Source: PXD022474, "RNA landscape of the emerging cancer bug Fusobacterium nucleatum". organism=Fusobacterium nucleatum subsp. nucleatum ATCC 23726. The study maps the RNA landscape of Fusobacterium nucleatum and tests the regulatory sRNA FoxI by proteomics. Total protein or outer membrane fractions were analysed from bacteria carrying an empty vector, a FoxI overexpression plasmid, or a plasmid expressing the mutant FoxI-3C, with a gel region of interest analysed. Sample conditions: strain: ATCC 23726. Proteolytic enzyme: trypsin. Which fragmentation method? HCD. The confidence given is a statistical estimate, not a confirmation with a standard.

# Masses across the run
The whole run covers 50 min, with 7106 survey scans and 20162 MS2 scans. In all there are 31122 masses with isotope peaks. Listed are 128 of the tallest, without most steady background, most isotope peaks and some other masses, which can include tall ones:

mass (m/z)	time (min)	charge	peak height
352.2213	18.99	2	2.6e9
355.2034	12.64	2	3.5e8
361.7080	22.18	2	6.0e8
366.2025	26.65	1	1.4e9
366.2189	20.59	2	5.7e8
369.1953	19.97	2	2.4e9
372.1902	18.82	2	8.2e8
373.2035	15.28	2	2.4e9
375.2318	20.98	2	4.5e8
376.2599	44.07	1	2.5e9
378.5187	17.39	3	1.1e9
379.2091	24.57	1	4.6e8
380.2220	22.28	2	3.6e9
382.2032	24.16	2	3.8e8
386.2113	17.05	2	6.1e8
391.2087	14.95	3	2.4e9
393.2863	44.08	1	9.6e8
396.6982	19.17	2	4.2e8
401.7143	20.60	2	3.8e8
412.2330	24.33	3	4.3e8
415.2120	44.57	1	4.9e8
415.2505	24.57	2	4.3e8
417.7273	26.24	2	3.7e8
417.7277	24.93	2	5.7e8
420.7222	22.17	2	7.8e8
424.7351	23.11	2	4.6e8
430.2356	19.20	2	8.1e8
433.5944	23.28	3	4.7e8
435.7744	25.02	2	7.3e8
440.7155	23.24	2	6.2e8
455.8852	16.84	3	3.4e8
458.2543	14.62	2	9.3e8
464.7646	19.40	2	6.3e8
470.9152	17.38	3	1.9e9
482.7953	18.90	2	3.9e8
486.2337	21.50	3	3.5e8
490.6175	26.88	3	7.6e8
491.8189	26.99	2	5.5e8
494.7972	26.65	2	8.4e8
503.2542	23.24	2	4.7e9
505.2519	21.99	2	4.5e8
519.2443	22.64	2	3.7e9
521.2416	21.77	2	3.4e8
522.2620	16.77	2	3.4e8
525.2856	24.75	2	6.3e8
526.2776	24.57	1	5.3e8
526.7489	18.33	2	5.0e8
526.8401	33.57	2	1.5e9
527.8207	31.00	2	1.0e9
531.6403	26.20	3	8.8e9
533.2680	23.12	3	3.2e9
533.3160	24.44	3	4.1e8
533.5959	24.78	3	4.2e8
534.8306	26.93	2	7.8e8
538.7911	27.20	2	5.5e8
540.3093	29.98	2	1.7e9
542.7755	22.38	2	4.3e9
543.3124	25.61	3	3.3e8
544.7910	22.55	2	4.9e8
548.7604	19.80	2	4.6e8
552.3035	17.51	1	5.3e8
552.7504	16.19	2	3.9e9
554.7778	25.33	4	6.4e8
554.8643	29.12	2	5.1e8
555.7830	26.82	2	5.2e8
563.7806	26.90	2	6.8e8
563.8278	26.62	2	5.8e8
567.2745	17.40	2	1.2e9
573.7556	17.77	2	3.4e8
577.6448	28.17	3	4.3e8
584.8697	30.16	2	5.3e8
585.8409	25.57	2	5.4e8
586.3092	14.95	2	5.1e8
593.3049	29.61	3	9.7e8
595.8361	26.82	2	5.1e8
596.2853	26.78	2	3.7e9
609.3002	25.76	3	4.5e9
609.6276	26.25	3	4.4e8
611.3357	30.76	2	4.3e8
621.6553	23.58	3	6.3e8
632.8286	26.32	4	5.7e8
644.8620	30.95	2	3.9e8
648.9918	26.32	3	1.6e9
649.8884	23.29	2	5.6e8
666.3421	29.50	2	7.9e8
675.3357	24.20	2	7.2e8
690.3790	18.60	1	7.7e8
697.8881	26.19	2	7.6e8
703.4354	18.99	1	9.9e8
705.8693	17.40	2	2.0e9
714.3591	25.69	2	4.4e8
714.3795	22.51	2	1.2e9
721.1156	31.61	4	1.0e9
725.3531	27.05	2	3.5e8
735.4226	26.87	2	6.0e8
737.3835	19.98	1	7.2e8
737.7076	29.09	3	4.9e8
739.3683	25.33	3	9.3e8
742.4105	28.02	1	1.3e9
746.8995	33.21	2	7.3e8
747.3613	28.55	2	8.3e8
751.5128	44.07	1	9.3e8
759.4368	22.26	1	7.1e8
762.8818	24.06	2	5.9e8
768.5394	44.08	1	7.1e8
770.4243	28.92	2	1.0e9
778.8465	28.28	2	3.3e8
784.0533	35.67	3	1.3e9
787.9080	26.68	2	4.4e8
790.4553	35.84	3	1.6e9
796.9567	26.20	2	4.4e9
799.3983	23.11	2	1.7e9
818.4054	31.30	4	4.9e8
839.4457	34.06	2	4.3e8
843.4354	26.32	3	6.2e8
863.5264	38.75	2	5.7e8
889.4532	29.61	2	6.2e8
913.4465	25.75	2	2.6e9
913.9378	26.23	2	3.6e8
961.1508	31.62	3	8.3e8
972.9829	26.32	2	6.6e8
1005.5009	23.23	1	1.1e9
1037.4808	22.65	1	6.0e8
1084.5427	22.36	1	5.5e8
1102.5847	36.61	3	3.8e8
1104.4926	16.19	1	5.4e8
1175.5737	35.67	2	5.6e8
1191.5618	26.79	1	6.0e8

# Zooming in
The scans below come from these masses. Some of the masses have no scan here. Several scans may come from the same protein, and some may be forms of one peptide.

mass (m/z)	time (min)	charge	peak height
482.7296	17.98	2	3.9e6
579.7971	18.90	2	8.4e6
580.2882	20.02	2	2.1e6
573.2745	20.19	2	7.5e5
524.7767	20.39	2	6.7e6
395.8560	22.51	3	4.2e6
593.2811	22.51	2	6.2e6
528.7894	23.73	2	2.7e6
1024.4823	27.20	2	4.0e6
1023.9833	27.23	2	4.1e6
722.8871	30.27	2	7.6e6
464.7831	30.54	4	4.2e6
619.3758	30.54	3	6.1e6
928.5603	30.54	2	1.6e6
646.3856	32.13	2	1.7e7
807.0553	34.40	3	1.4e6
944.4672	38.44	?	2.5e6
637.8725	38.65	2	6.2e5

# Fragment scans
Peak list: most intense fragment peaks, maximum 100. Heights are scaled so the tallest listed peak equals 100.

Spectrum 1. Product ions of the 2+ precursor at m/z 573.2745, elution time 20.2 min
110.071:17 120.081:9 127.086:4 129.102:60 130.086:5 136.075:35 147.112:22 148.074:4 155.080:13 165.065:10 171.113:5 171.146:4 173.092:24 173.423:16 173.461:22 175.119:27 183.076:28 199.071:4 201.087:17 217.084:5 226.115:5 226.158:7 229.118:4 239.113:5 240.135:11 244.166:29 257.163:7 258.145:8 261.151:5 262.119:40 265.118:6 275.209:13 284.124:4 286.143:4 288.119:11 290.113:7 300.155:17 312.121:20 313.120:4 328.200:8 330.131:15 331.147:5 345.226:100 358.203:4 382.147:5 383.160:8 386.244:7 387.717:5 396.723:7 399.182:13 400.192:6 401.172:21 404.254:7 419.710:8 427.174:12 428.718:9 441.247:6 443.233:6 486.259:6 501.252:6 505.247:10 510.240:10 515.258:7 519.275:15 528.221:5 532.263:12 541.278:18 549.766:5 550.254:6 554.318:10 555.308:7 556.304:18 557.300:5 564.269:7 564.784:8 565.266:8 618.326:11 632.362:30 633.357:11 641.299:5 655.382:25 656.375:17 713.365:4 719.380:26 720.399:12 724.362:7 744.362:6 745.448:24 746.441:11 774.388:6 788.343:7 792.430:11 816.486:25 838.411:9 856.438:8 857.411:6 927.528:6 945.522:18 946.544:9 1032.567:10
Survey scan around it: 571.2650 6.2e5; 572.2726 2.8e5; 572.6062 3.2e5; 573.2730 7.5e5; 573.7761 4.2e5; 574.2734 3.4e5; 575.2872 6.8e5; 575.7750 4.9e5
Shortlist: unidentified

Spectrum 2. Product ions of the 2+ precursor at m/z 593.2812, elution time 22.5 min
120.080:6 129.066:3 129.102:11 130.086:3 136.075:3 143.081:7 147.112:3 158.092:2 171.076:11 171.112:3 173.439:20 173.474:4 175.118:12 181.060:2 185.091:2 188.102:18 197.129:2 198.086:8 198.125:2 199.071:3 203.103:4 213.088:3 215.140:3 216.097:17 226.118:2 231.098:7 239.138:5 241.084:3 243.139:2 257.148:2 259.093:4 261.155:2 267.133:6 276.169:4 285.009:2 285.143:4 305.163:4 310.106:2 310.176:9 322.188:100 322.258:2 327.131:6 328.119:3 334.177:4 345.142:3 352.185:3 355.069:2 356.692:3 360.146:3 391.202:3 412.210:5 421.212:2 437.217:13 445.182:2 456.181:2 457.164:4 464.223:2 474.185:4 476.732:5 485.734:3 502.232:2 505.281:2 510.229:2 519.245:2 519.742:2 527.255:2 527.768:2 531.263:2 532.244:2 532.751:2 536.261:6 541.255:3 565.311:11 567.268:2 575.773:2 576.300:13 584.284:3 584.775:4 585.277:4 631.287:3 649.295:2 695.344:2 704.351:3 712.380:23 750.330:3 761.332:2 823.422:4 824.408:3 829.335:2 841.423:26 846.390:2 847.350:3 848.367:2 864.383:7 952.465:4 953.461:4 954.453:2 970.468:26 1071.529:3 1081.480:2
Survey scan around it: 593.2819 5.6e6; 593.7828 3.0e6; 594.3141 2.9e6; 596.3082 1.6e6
Shortlist:
#1 NTEEFKDFR - very strong
Source protein: phosphoserine phosphatase (FN0091, Q8RH24)
Fragment ions:
120.080	imm(F)
158.092	y1-NH3
175.118	y1
188.102	a2
198.086	b2-H2O
199.071	b2-NH3
203.103	int TE-CO
213.088	int TE-H2O
216.097	b2
231.098	int TE
241.084	int EE-H2O
259.093	int EE
305.163	y2-NH3
322.188	y2
327.131	b3-H2O
328.119	b3-NH3
345.142	b3
356.692	y5 2+
391.202	int FKD
412.210	y6-H2O 2+
421.212	y6 2+
437.217	y3
457.164	b4-NH3
474.185	b4
476.732	y7-H2O 2+
485.734	y7 2+
527.255	y8-H2O 2+
536.261	y8 2+
565.311	y4
584.284	precursor-H2O 2+
584.775	precursor-NH3 2+
585.277	precursor-NH3 2+ 13C
712.380	y5
823.422	y6-H2O
841.423	y6
847.350	b7-NH3
864.383	b7
952.465	y7-H2O
953.461	y7-H2O 13C
970.468	y7

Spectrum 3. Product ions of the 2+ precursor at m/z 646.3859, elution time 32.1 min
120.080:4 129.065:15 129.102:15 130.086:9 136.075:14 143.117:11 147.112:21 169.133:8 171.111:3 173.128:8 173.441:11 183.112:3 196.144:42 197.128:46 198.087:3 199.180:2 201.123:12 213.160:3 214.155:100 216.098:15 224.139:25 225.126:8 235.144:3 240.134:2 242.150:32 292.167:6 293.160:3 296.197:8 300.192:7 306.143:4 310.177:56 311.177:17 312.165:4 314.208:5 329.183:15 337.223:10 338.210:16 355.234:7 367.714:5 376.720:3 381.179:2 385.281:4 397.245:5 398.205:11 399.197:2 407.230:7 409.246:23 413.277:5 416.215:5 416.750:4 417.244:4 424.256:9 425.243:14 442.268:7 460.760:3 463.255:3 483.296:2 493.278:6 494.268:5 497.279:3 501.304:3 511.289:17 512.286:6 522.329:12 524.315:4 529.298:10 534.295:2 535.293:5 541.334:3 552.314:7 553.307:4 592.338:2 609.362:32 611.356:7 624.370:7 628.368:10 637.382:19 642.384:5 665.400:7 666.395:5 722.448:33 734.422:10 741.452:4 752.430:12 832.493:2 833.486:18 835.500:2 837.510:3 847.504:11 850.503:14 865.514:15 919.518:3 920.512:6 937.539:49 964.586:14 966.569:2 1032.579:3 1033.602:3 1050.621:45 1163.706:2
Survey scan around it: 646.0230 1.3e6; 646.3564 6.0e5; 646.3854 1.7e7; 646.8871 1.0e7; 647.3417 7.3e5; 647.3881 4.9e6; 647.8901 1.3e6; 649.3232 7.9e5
Shortlist:
#1 QILSQLSLVYK - very strong
Source protein: MORN repeat protein (HMPREF0397_0213, D5RAH8)
Fragment ions:
129.102	y1-H2O
130.086	y1-NH3
136.075	imm(Y)
147.112	y1
173.128	int LS-CO
183.112	int LS-H2O
198.087	int SQ-H2O
201.123	int LS
213.160	int LV
214.155	a2
216.098	int SQ
224.139	b2-H2O
225.126	b2-NH3
242.150	b2
292.167	y2-H2O
296.197	int ILS-H2O
300.192	int SLV
310.177	y2
314.208	int ILS
329.183	int LSQ
337.223	b3-H2O
338.210	b3-NH3
355.234	b3
409.246	y3
413.277	int LSLV
416.215	int SQLS
416.750	y7-H2O 2+
417.244	y7-NH3 2+
424.256	b4-H2O
425.243	b4-NH3
442.268	b4
460.760	y8-NH3 2+
463.255	int SLVY
522.329	y4
552.314	b5-H2O
592.338	y5-NH3
609.362	y5
637.382	precursor-H2O 2+
665.400	b6-H2O
722.448	y6
752.430	b7-H2O
832.493	y7-H2O
833.486	y7-NH3
850.503	y7
865.514	b8-H2O
919.518	y8-H2O
920.512	y8-NH3
937.539	y8
964.586	b9-H2O
1033.602	y9-NH3
1050.621	y9
1163.706	y10

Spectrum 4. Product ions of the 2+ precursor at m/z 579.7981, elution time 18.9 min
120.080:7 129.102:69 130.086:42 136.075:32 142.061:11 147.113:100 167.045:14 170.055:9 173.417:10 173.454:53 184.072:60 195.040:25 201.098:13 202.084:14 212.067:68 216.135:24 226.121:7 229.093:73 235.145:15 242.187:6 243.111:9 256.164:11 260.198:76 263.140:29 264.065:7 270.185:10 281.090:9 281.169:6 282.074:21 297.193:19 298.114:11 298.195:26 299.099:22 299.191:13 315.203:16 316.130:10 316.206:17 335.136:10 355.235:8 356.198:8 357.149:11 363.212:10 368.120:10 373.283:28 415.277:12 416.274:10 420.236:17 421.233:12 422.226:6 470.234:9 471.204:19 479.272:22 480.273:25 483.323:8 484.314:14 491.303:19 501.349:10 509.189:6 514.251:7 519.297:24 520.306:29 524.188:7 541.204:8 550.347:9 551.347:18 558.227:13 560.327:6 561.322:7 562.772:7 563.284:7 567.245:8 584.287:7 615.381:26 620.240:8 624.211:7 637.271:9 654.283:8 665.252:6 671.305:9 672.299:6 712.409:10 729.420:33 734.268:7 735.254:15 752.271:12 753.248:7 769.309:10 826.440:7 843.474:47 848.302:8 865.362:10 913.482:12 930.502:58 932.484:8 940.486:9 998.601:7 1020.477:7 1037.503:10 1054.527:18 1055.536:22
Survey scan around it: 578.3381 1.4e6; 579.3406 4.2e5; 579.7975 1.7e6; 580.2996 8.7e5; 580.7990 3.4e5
Shortlist:
#1 NNSNNNQIIK - very strong
Source protein: MORN repeat protein (HMPREF0397_0213, D5RAH8)
Fragment ions:
129.102	y1-H2O
130.086	y1-NH3
147.113	y1
201.098	a2
212.067	b2-NH3
229.093	b2
242.187	y2-H2O
260.198	y2
298.114	b3-H2O
299.099	b3-NH3
316.130	b3
355.235	int QII
373.283	y3
470.234	int NNQI
484.314	y4-NH3
501.349	y4
615.381	y5
712.409	y6-NH3
729.420	y6
826.440	y7-NH3
843.474	y7
913.482	y8-NH3
930.502	y8

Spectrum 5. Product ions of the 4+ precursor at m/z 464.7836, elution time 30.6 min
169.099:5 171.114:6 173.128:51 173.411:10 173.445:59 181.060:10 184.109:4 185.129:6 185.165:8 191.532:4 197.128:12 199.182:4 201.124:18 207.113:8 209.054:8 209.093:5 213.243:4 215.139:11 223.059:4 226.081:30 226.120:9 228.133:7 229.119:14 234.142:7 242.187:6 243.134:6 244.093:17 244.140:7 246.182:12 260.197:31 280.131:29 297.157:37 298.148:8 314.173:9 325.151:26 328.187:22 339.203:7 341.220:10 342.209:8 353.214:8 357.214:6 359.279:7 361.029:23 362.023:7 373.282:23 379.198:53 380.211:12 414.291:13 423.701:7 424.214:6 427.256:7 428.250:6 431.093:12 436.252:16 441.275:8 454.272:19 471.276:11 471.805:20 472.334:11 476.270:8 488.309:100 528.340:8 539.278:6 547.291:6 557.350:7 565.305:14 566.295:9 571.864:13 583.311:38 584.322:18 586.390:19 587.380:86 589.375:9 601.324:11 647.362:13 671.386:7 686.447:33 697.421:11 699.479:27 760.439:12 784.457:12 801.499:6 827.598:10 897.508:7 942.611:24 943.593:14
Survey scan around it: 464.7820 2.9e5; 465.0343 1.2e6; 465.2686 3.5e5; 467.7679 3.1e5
Shortlist:
#1 ELKTEISIDKINLLVK - very strong
Source protein: MORN repeat protein (HMPREF0397_0213, D5RAH8)
Fragment ions:
215.139	a2
228.133	b4-NH3 2+
243.134	b2
246.182	y2
353.214	b3-H2O
414.291	y7 2+
454.272	b4-H2O
471.805	y8 2+
528.340	y9 2+
571.864	y10 2+
583.311	b5-H2O
586.390	y5
601.324	b5
699.479	y6
897.508	b8-NH3
942.611	y8

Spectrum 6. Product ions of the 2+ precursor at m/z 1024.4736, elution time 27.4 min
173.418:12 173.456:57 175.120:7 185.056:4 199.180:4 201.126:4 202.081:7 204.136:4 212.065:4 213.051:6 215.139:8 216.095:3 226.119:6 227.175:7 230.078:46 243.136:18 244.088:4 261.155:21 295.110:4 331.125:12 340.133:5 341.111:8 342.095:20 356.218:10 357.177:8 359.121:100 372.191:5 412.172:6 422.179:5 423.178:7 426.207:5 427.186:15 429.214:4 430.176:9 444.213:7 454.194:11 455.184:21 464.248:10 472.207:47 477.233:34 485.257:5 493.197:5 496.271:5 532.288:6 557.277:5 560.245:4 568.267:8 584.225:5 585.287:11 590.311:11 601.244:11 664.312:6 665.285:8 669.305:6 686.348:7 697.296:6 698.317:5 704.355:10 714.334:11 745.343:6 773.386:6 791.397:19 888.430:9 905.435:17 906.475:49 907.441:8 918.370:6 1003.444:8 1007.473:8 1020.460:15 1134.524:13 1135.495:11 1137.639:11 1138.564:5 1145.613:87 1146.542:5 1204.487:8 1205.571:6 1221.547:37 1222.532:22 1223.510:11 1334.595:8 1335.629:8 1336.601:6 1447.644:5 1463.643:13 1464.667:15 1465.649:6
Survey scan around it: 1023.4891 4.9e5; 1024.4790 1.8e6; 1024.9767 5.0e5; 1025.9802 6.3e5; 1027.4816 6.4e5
Shortlist:
#1 DNELIEISNN(+0.98)NSNISENK - strong
Source protein: MORN repeat protein (HMPREF0397_0213, D5RAH8)
Fragment ions:
199.180	int LI-CO
201.126	int IS
202.081	a2
212.065	b2-H2O
213.051	b2-NH3
215.139	int EL-CO
227.175	int LI
230.078	b2
243.136	int EL
261.155	y2
331.125	a3
341.111	b3-H2O
342.095	b3-NH3
356.218	int ELI
357.177	int NEL
359.121	b3
372.191	y3-H2O
444.213	a4
454.194	b4-H2O
455.184	b4-NH3
472.207	b4
477.233	y4
568.267	b5-NH3
585.287	b5
590.311	y5
686.348	y6-H2O
697.296	b6-NH3
704.355	y6
714.334	b6
773.386	y7-H2O
791.397	y7
905.435	y8
1003.444	y9-NH3
1020.460	y9
1134.524	y10
1204.487	y11-NH3
1221.547	y11
1334.595	y12
1463.643	y13

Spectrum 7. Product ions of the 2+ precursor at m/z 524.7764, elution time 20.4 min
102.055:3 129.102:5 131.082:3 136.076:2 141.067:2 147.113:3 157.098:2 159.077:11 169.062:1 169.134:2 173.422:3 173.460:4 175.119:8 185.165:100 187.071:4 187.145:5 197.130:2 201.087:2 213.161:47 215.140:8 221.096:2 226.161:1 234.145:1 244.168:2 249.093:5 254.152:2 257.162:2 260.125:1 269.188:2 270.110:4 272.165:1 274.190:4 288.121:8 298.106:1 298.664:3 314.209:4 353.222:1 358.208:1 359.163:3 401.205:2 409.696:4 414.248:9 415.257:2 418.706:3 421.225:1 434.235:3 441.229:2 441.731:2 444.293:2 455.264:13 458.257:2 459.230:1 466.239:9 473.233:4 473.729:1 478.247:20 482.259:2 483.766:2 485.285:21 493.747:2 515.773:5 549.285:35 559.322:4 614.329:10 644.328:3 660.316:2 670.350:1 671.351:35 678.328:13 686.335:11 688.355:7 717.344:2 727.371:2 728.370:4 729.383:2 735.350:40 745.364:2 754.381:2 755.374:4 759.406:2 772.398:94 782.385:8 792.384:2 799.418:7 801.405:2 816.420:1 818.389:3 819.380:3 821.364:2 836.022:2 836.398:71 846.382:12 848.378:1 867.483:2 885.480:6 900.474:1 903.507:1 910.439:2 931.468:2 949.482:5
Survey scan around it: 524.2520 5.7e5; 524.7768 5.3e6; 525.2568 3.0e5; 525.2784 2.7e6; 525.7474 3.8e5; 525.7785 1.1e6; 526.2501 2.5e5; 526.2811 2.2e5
Shortlist:
#1 VLTGEAGM(+15.99)VR - very strong
Source protein: phosphoserine phosphatase (FN0091, Q8RH24)
Fragment ions:
102.055	imm(E)
131.082	int TG-CO
141.067	int TG-H2O
159.077	int TG
169.062	int GE-H2O
175.119	y1
185.165	a2
187.071	int GE
187.145	int LT-CO
197.130	int LT-H2O
201.087	int EA
213.161	b2
215.140	int LT
257.162	y2-NH3
270.110	int TGE-H2O
274.190	y2
288.121	int TGE
314.209	b3
353.222	b4-H2O
401.205	int LTGE
409.696	y8-H2O 2+
414.248	y4-CH4SO
418.706	y8 2+
421.225	y3
466.239	y9-H2O 2+
478.247	y4
482.259	b5-H2O
485.285	y5-CH4SO
515.773	precursor-H2O 2+
549.285	y5
614.329	y6-CH4SO
660.316	y6-H2O
671.351	y7-CH4SO
678.328	y6
717.344	y7-H2O
735.350	y7
772.398	y8-CH4SO
818.389	y8-H2O
836.398	y8
885.480	y9-CH4SO
931.468	y9-H2O
949.482	y9
Probably mixed in: M(+15.99)TLC(+57.02)APGGPK (2+, m/z 524.25): y1 147.113, y2 244.168, b2 249.093, y4 358.208, y5 455.264, y7 686.335, y8 799.418

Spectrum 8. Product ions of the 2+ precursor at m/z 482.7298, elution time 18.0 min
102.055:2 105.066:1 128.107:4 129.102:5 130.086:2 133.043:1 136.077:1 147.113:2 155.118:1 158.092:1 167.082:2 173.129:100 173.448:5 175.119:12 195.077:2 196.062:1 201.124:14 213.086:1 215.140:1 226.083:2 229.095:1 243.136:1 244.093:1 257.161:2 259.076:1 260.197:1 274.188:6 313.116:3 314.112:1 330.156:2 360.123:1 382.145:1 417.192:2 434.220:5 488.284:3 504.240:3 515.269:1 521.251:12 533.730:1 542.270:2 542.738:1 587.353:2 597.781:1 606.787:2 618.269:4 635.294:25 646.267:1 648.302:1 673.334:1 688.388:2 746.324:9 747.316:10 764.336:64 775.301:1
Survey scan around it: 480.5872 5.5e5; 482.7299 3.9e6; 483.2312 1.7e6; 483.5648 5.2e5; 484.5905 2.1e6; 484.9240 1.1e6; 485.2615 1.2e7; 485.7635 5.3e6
Shortlist:
#1 SIENSC(+57.02)VR - very strong
Source protein: phosphoserine phosphatase (FN0091, Q8RH24)
Fragment ions:
102.055	imm(E)
133.043	imm(C(cam))
158.092	y1-NH3
173.129	a2
175.119	y1
201.124	b2
215.140	int IE-CO
226.083	int EN-H2O
243.136	int IE
244.093	int EN
257.161	y2-NH3
274.188	y2
417.192	y3-NH3
434.220	y3
521.251	y4
618.269	y5-NH3
635.294	y5
746.324	y6-H2O
747.316	y6-NH3
764.336	y6

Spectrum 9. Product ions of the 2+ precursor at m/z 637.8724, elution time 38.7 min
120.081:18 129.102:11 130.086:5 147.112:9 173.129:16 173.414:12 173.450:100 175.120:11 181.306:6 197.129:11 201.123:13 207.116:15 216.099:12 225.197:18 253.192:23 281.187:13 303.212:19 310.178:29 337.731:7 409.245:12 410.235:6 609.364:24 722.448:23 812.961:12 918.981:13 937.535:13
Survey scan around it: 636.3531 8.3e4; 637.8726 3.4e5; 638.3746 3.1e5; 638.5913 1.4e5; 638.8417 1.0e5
Compared with scan 3, the neutral mass is about 17.03 Da lighter. Shared peaks include scan 3's y1, y2, y3, y5, y6 and y8.
Shortlist:
#1 (-17.03)-QILSQLSLVYK - very strong
Source protein: MORN repeat protein (HMPREF0397_0213, D5RAH8)
Fragment ions:
129.102	y1-H2O
130.086	y1-NH3
147.112	y1
197.129	a2
207.116	b2-H2O
310.178	y2
409.245	y3
609.364	y5
722.448	y6
937.535	y8

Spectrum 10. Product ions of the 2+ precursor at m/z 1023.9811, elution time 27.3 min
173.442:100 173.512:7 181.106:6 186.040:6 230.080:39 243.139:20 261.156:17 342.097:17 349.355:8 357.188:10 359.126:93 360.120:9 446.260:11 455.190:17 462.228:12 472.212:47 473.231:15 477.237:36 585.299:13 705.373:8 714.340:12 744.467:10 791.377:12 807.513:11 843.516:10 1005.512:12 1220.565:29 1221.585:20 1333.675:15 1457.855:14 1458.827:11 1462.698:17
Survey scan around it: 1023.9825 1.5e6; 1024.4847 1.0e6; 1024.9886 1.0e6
Relative to scan 6, the neutral mass is about 0.99 Da lighter. Shared peaks include scan 6's b2, b3, b4, b5, b6, y2 and y4. Shifted by that mass: scan 6's y11 to 1220.565.
Shortlist:
#1 DNELIEISNNNSNISENK - very strong
Source protein: MORN repeat protein (HMPREF0397_0213, D5RAH8)
Fragment ions:
230.080	b2
243.139	int EL
261.156	y2
342.097	b3-NH3
359.126	b3
455.190	b4-NH3
472.212	b4
477.237	y4
585.299	b5
714.340	b6
1220.565	y11
1333.675	y12
1462.698	y13

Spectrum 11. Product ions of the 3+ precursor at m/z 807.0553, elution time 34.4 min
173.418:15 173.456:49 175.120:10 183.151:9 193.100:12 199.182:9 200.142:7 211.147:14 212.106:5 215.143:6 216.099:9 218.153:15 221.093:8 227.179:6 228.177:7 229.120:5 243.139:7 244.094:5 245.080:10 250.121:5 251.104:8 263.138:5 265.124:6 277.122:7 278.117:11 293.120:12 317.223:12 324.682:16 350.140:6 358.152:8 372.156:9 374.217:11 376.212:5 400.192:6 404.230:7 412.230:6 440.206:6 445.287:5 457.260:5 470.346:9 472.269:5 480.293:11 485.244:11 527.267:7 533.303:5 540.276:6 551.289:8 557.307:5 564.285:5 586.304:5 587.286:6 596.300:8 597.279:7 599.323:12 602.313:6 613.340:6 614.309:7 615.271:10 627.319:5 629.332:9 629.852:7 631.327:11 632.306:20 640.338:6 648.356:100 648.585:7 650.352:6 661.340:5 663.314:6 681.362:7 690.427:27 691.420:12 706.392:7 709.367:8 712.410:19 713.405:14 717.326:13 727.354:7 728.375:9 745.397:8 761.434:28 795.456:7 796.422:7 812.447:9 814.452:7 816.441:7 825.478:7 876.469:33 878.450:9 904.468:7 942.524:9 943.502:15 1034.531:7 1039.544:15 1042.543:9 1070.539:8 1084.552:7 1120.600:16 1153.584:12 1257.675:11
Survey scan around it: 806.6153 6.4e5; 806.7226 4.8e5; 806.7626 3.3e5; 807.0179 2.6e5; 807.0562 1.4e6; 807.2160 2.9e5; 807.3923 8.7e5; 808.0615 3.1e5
Shortlist:
#1 STTDNILIDEYNYDIPFTQR picked at isotope +1 - moderate
#2 STTDNILLDEYNYDIPFTQR picked at isotope +1 - very weak
Source protein: phosphoserine phosphatase (FN0091, Q8RH24)
Fragment ions, assuming the first:
175.120	y1
324.682	y5 2+
404.230	y3
551.289	y4
615.271	b6-NH3
631.327	y5-NH3
632.306	b6
648.356	y5
761.434	y6
876.469	y7
1039.544	y8
1153.584	y9

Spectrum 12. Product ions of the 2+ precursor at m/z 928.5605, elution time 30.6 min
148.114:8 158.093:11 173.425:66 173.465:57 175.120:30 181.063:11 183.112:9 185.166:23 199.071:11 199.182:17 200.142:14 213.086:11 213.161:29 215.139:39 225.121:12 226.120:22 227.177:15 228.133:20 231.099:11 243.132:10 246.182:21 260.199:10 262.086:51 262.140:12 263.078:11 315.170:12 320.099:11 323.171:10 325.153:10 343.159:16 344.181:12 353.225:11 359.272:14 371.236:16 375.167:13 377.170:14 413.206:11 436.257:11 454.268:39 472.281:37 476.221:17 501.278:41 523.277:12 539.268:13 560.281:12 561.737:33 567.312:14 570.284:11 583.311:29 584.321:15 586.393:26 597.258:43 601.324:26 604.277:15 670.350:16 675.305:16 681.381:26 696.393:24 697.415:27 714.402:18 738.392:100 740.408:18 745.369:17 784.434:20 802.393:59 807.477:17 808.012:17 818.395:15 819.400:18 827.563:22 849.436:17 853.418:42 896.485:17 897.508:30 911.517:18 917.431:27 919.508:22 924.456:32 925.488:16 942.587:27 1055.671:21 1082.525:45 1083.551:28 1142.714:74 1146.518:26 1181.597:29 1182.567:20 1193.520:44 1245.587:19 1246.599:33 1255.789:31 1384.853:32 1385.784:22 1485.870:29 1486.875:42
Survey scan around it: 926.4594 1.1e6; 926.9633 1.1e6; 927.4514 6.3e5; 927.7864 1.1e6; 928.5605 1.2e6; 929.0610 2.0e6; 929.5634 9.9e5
Same neutral mass as scan 5, at another charge and at about the same time. Shared peaks include that scan's b2, b5, y2 and y5.
Shortlist:
#1 ELKTEISIDKINLLVK - very strong
Source protein: MORN repeat protein (HMPREF0397_0213, D5RAH8)
Fragment ions:
215.139	a2
225.121	b2-H2O
243.132	b2
246.182	y2
344.181	int TEI
353.225	b3-H2O
359.272	y3
371.236	b3
454.268	b4-H2O
472.281	b4
583.311	b5-H2O
586.393	y5
601.324	b5
696.393	b6-H2O
714.402	b6
827.563	y7
897.508	b8-NH3
942.587	y8
1055.671	y9
1142.714	y10
1255.789	y11
1384.853	y12
1485.870	y13
1486.875	y13 13C

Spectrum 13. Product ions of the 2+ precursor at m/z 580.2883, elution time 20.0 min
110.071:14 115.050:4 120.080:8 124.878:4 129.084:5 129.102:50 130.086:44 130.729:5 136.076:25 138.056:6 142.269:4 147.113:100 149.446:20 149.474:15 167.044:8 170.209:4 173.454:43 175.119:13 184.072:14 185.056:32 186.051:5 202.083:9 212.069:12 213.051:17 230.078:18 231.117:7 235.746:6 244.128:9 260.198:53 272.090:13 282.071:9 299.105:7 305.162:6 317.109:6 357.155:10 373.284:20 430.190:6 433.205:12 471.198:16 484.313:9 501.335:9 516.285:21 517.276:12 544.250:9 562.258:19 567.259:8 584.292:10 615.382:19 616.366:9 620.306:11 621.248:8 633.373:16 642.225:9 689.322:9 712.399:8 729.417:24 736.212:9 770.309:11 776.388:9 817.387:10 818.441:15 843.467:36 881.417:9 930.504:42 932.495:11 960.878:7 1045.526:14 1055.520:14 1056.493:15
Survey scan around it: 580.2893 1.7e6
Against scan 4, the neutral mass is about 0.98 Da heavier. Shared peaks include scan 4's y1, y2, y3, y5, y6, y7 and y8. Shifted by that mass: scan 4's b2 to 230.078, b3 to 317.109.
Shortlist:
#1 NN(+0.98)SNNNQIIK - moderate
#2 N(+0.98)NSNNNQIIK - very weak
Source protein: MORN repeat protein (HMPREF0397_0213, D5RAH8)
Fragment ions, assuming the first:
129.102	y1-H2O
130.086	y1-NH3
147.113	y1
202.083	a2
212.069	b2-H2O
213.051	b2-NH3
230.078	b2
260.198	y2
317.109	b3
373.284	y3
471.198	int NNNQ
484.313	y4-NH3
501.335	y4
615.382	y5
712.399	y6-NH3
729.417	y6
843.467	y7
930.504	y8
1045.526	y9

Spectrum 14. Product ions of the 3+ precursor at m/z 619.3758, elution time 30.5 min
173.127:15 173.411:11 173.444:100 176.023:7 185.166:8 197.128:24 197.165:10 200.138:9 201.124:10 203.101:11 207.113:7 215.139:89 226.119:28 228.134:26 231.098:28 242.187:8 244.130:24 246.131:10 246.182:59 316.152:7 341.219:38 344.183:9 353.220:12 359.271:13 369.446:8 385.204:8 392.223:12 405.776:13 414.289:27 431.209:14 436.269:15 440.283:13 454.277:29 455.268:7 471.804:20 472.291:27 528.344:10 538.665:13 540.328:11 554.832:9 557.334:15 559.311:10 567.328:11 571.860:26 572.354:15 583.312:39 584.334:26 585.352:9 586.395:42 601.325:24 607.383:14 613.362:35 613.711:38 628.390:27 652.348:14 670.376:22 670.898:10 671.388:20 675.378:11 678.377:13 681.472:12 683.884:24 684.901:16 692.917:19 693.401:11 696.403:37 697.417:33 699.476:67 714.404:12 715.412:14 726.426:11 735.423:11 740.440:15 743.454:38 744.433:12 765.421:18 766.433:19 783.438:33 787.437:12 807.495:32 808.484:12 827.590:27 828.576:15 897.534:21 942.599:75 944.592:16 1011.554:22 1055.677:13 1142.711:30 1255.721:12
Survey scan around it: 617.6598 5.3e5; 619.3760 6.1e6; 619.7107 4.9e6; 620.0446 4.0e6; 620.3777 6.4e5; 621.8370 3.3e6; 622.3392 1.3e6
Same neutral mass as scan 5, in a different charge state and at about the same time. Recurring here: that scan's y2, y5, y6, y7 2+, y8, y8 2+, y9 2+ and y10 2+.
Shortlist:
#1 ELKTEISIDKINLLVK - very strong
Source protein: MORN repeat protein (HMPREF0397_0213, D5RAH8)
Fragment ions:
173.127	int IS-CO
200.138	int IN-CO
201.124	int IS
203.101	int TE-CO
215.139	a2
228.134	int IN
231.098	int TE
242.187	int LK
244.130	int DK
246.182	y2
316.152	int SID
341.219	int INL
344.183	int TEI
353.220	b3-H2O
359.271	y3
392.223	b7-H2O 2+
405.776	y7-NH3 2+
414.289	y7 2+
471.804	y8 2+
528.344	y9 2+
538.665	y14 3+
571.860	y10 2+
583.312	b5-H2O
586.395	y5
601.325	b5
683.884	b12-H2O 2+
692.917	y12 2+
696.403	b6-H2O
699.476	y6
714.404	b6
743.454	y13 2+
807.495	y14 2+
942.599	y8
1055.677	y9
1142.711	y10

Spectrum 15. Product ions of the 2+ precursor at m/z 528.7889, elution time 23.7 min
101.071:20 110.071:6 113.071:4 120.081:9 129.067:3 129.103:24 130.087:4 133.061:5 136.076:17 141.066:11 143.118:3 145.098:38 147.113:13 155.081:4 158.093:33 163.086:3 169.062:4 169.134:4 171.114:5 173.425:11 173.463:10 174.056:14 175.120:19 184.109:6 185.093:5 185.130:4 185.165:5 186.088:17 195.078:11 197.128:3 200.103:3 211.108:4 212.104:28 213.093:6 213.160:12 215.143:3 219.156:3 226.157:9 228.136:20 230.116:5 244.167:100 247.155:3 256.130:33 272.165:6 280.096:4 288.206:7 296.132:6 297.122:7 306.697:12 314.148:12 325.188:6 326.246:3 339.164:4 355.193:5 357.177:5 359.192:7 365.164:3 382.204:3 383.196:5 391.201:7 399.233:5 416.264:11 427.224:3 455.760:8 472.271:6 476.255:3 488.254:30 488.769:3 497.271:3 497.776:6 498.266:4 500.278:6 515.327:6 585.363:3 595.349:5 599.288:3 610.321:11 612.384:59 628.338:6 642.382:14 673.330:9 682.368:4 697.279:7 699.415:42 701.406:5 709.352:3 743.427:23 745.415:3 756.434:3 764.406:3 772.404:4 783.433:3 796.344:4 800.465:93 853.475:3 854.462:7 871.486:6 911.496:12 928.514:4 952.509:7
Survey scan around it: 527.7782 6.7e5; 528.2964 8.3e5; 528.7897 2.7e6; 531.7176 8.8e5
Shortlist:
#1 NAQTGLLDPK - very strong
Source protein: phosphoserine phosphatase (FN0091, Q8RH24)
Fragment ions:
101.071	imm(Q)
129.103	y1-H2O
130.087	y1-NH3
147.113	y1
158.093	a2
169.062	b2-NH3
186.088	b2
226.157	y2-H2O
244.167	y2
296.132	b3-H2O
297.122	b3-NH3
314.148	b3
359.192	y3
472.271	y4
585.363	y5
642.382	y6
743.427	y7
853.475	y8-H2O
854.462	y8-NH3
871.486	y8

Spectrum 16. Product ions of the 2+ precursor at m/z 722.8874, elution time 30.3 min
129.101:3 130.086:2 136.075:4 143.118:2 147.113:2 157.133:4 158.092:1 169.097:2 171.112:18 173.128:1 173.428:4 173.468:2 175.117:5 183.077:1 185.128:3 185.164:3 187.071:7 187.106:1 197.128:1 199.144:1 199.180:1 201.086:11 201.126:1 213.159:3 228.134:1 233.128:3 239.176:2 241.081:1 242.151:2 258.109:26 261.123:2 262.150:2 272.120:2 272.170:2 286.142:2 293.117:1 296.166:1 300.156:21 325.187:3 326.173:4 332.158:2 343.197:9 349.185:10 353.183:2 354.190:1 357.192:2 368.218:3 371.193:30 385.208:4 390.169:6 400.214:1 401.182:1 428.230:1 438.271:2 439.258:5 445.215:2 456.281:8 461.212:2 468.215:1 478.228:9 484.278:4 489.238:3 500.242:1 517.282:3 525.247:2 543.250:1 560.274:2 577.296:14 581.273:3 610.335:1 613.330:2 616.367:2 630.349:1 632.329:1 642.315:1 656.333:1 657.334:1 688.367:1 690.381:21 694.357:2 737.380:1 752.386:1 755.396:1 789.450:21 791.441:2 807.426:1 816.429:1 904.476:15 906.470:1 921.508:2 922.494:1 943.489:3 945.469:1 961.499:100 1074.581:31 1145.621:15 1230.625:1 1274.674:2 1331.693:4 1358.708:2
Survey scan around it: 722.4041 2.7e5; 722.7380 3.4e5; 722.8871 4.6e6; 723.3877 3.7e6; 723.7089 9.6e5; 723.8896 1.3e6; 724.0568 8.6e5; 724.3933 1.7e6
Shortlist:
#1 LGEAIGDVIVESSR - very strong
Source protein: phosphoserine phosphatase (FN0091, Q8RH24)
Fragment ions:
143.118	a2
157.133	int AI-CO
158.092	y1-NH3
171.112	b2
175.117	y1
183.077	int EA-H2O
185.128	int AI
185.164	int VI-CO
187.071	int GE
201.086	int EA
213.159	int VI
242.151	int AIG
258.109	int GEA
262.150	y2
286.142	int IGD
300.156	b3
332.158	y3-NH3
343.197	a4
349.185	y3
353.183	b4-H2O
371.193	b4
385.208	int IGDV
456.281	a5
478.228	y4
484.278	b5
560.274	y5-NH3
577.296	y5
656.333	b7
690.381	y6
737.380	b8-H2O
755.396	b8
789.450	y7
904.476	y8
943.489	y9-H2O
961.499	y9
1074.581	y10
1145.621	y11
1274.674	y12
1331.693	y13

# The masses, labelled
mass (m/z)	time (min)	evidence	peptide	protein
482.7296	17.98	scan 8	SIENSC(+57.02)VR	phosphoserine phosphatase (Q8RH24)
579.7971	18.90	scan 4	NNSNNNQIIK	MORN repeat protein (D5RAH8)
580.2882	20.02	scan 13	NN(+0.98)SNNNQIIK (site uncertain)	MORN repeat protein (D5RAH8)
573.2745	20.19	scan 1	unknown	-
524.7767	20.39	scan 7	VLTGEAGM(+15.99)VR	phosphoserine phosphatase (Q8RH24)
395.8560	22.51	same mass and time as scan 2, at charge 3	NTEEFKDFR	phosphoserine phosphatase (Q8RH24)
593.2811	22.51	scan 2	NTEEFKDFR	phosphoserine phosphatase (Q8RH24)
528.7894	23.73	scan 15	NAQTGLLDPK	phosphoserine phosphatase (Q8RH24)
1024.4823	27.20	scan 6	DNELIEISNN(+0.98)NSNISENK	MORN repeat protein (D5RAH8)
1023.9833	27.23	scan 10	DNELIEISNNNSNISENK	MORN repeat protein (D5RAH8)
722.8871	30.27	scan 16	LGEAIGDVIVESSR	phosphoserine phosphatase (Q8RH24)
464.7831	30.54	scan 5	ELKTEISIDKINLLVK	MORN repeat protein (D5RAH8)
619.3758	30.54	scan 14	ELKTEISIDKINLLVK	MORN repeat protein (D5RAH8)
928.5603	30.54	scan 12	ELKTEISIDKINLLVK	MORN repeat protein (D5RAH8)
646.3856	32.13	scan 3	QILSQLSLVYK	MORN repeat protein (D5RAH8)
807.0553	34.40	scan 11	STTDNILIDEYNYDIPFTQR picked at isotope +1 (I or L uncertain)	phosphoserine phosphatase (Q8RH24)
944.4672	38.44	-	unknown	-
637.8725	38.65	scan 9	(-17.03)-QILSQLSLVYK	MORN repeat protein (D5RAH8)

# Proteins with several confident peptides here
- Scans 2, 7, 8, 11, 15 and 16: 6 peptides of phosphoserine phosphatase (FN0091, Q8RH24). These scans cover residues 2-9, 129-137, 184-207, 270-289 and 356-365 of its 366 residues.
- Scans 3, 4, 5, 6, 9, 10, 12, 13 and 14: 4 peptides of MORN repeat protein (HMPREF0397_0213, D5RAH8). These scans cover residues 24-33, 40-68 and 75-90 of its 368 residues.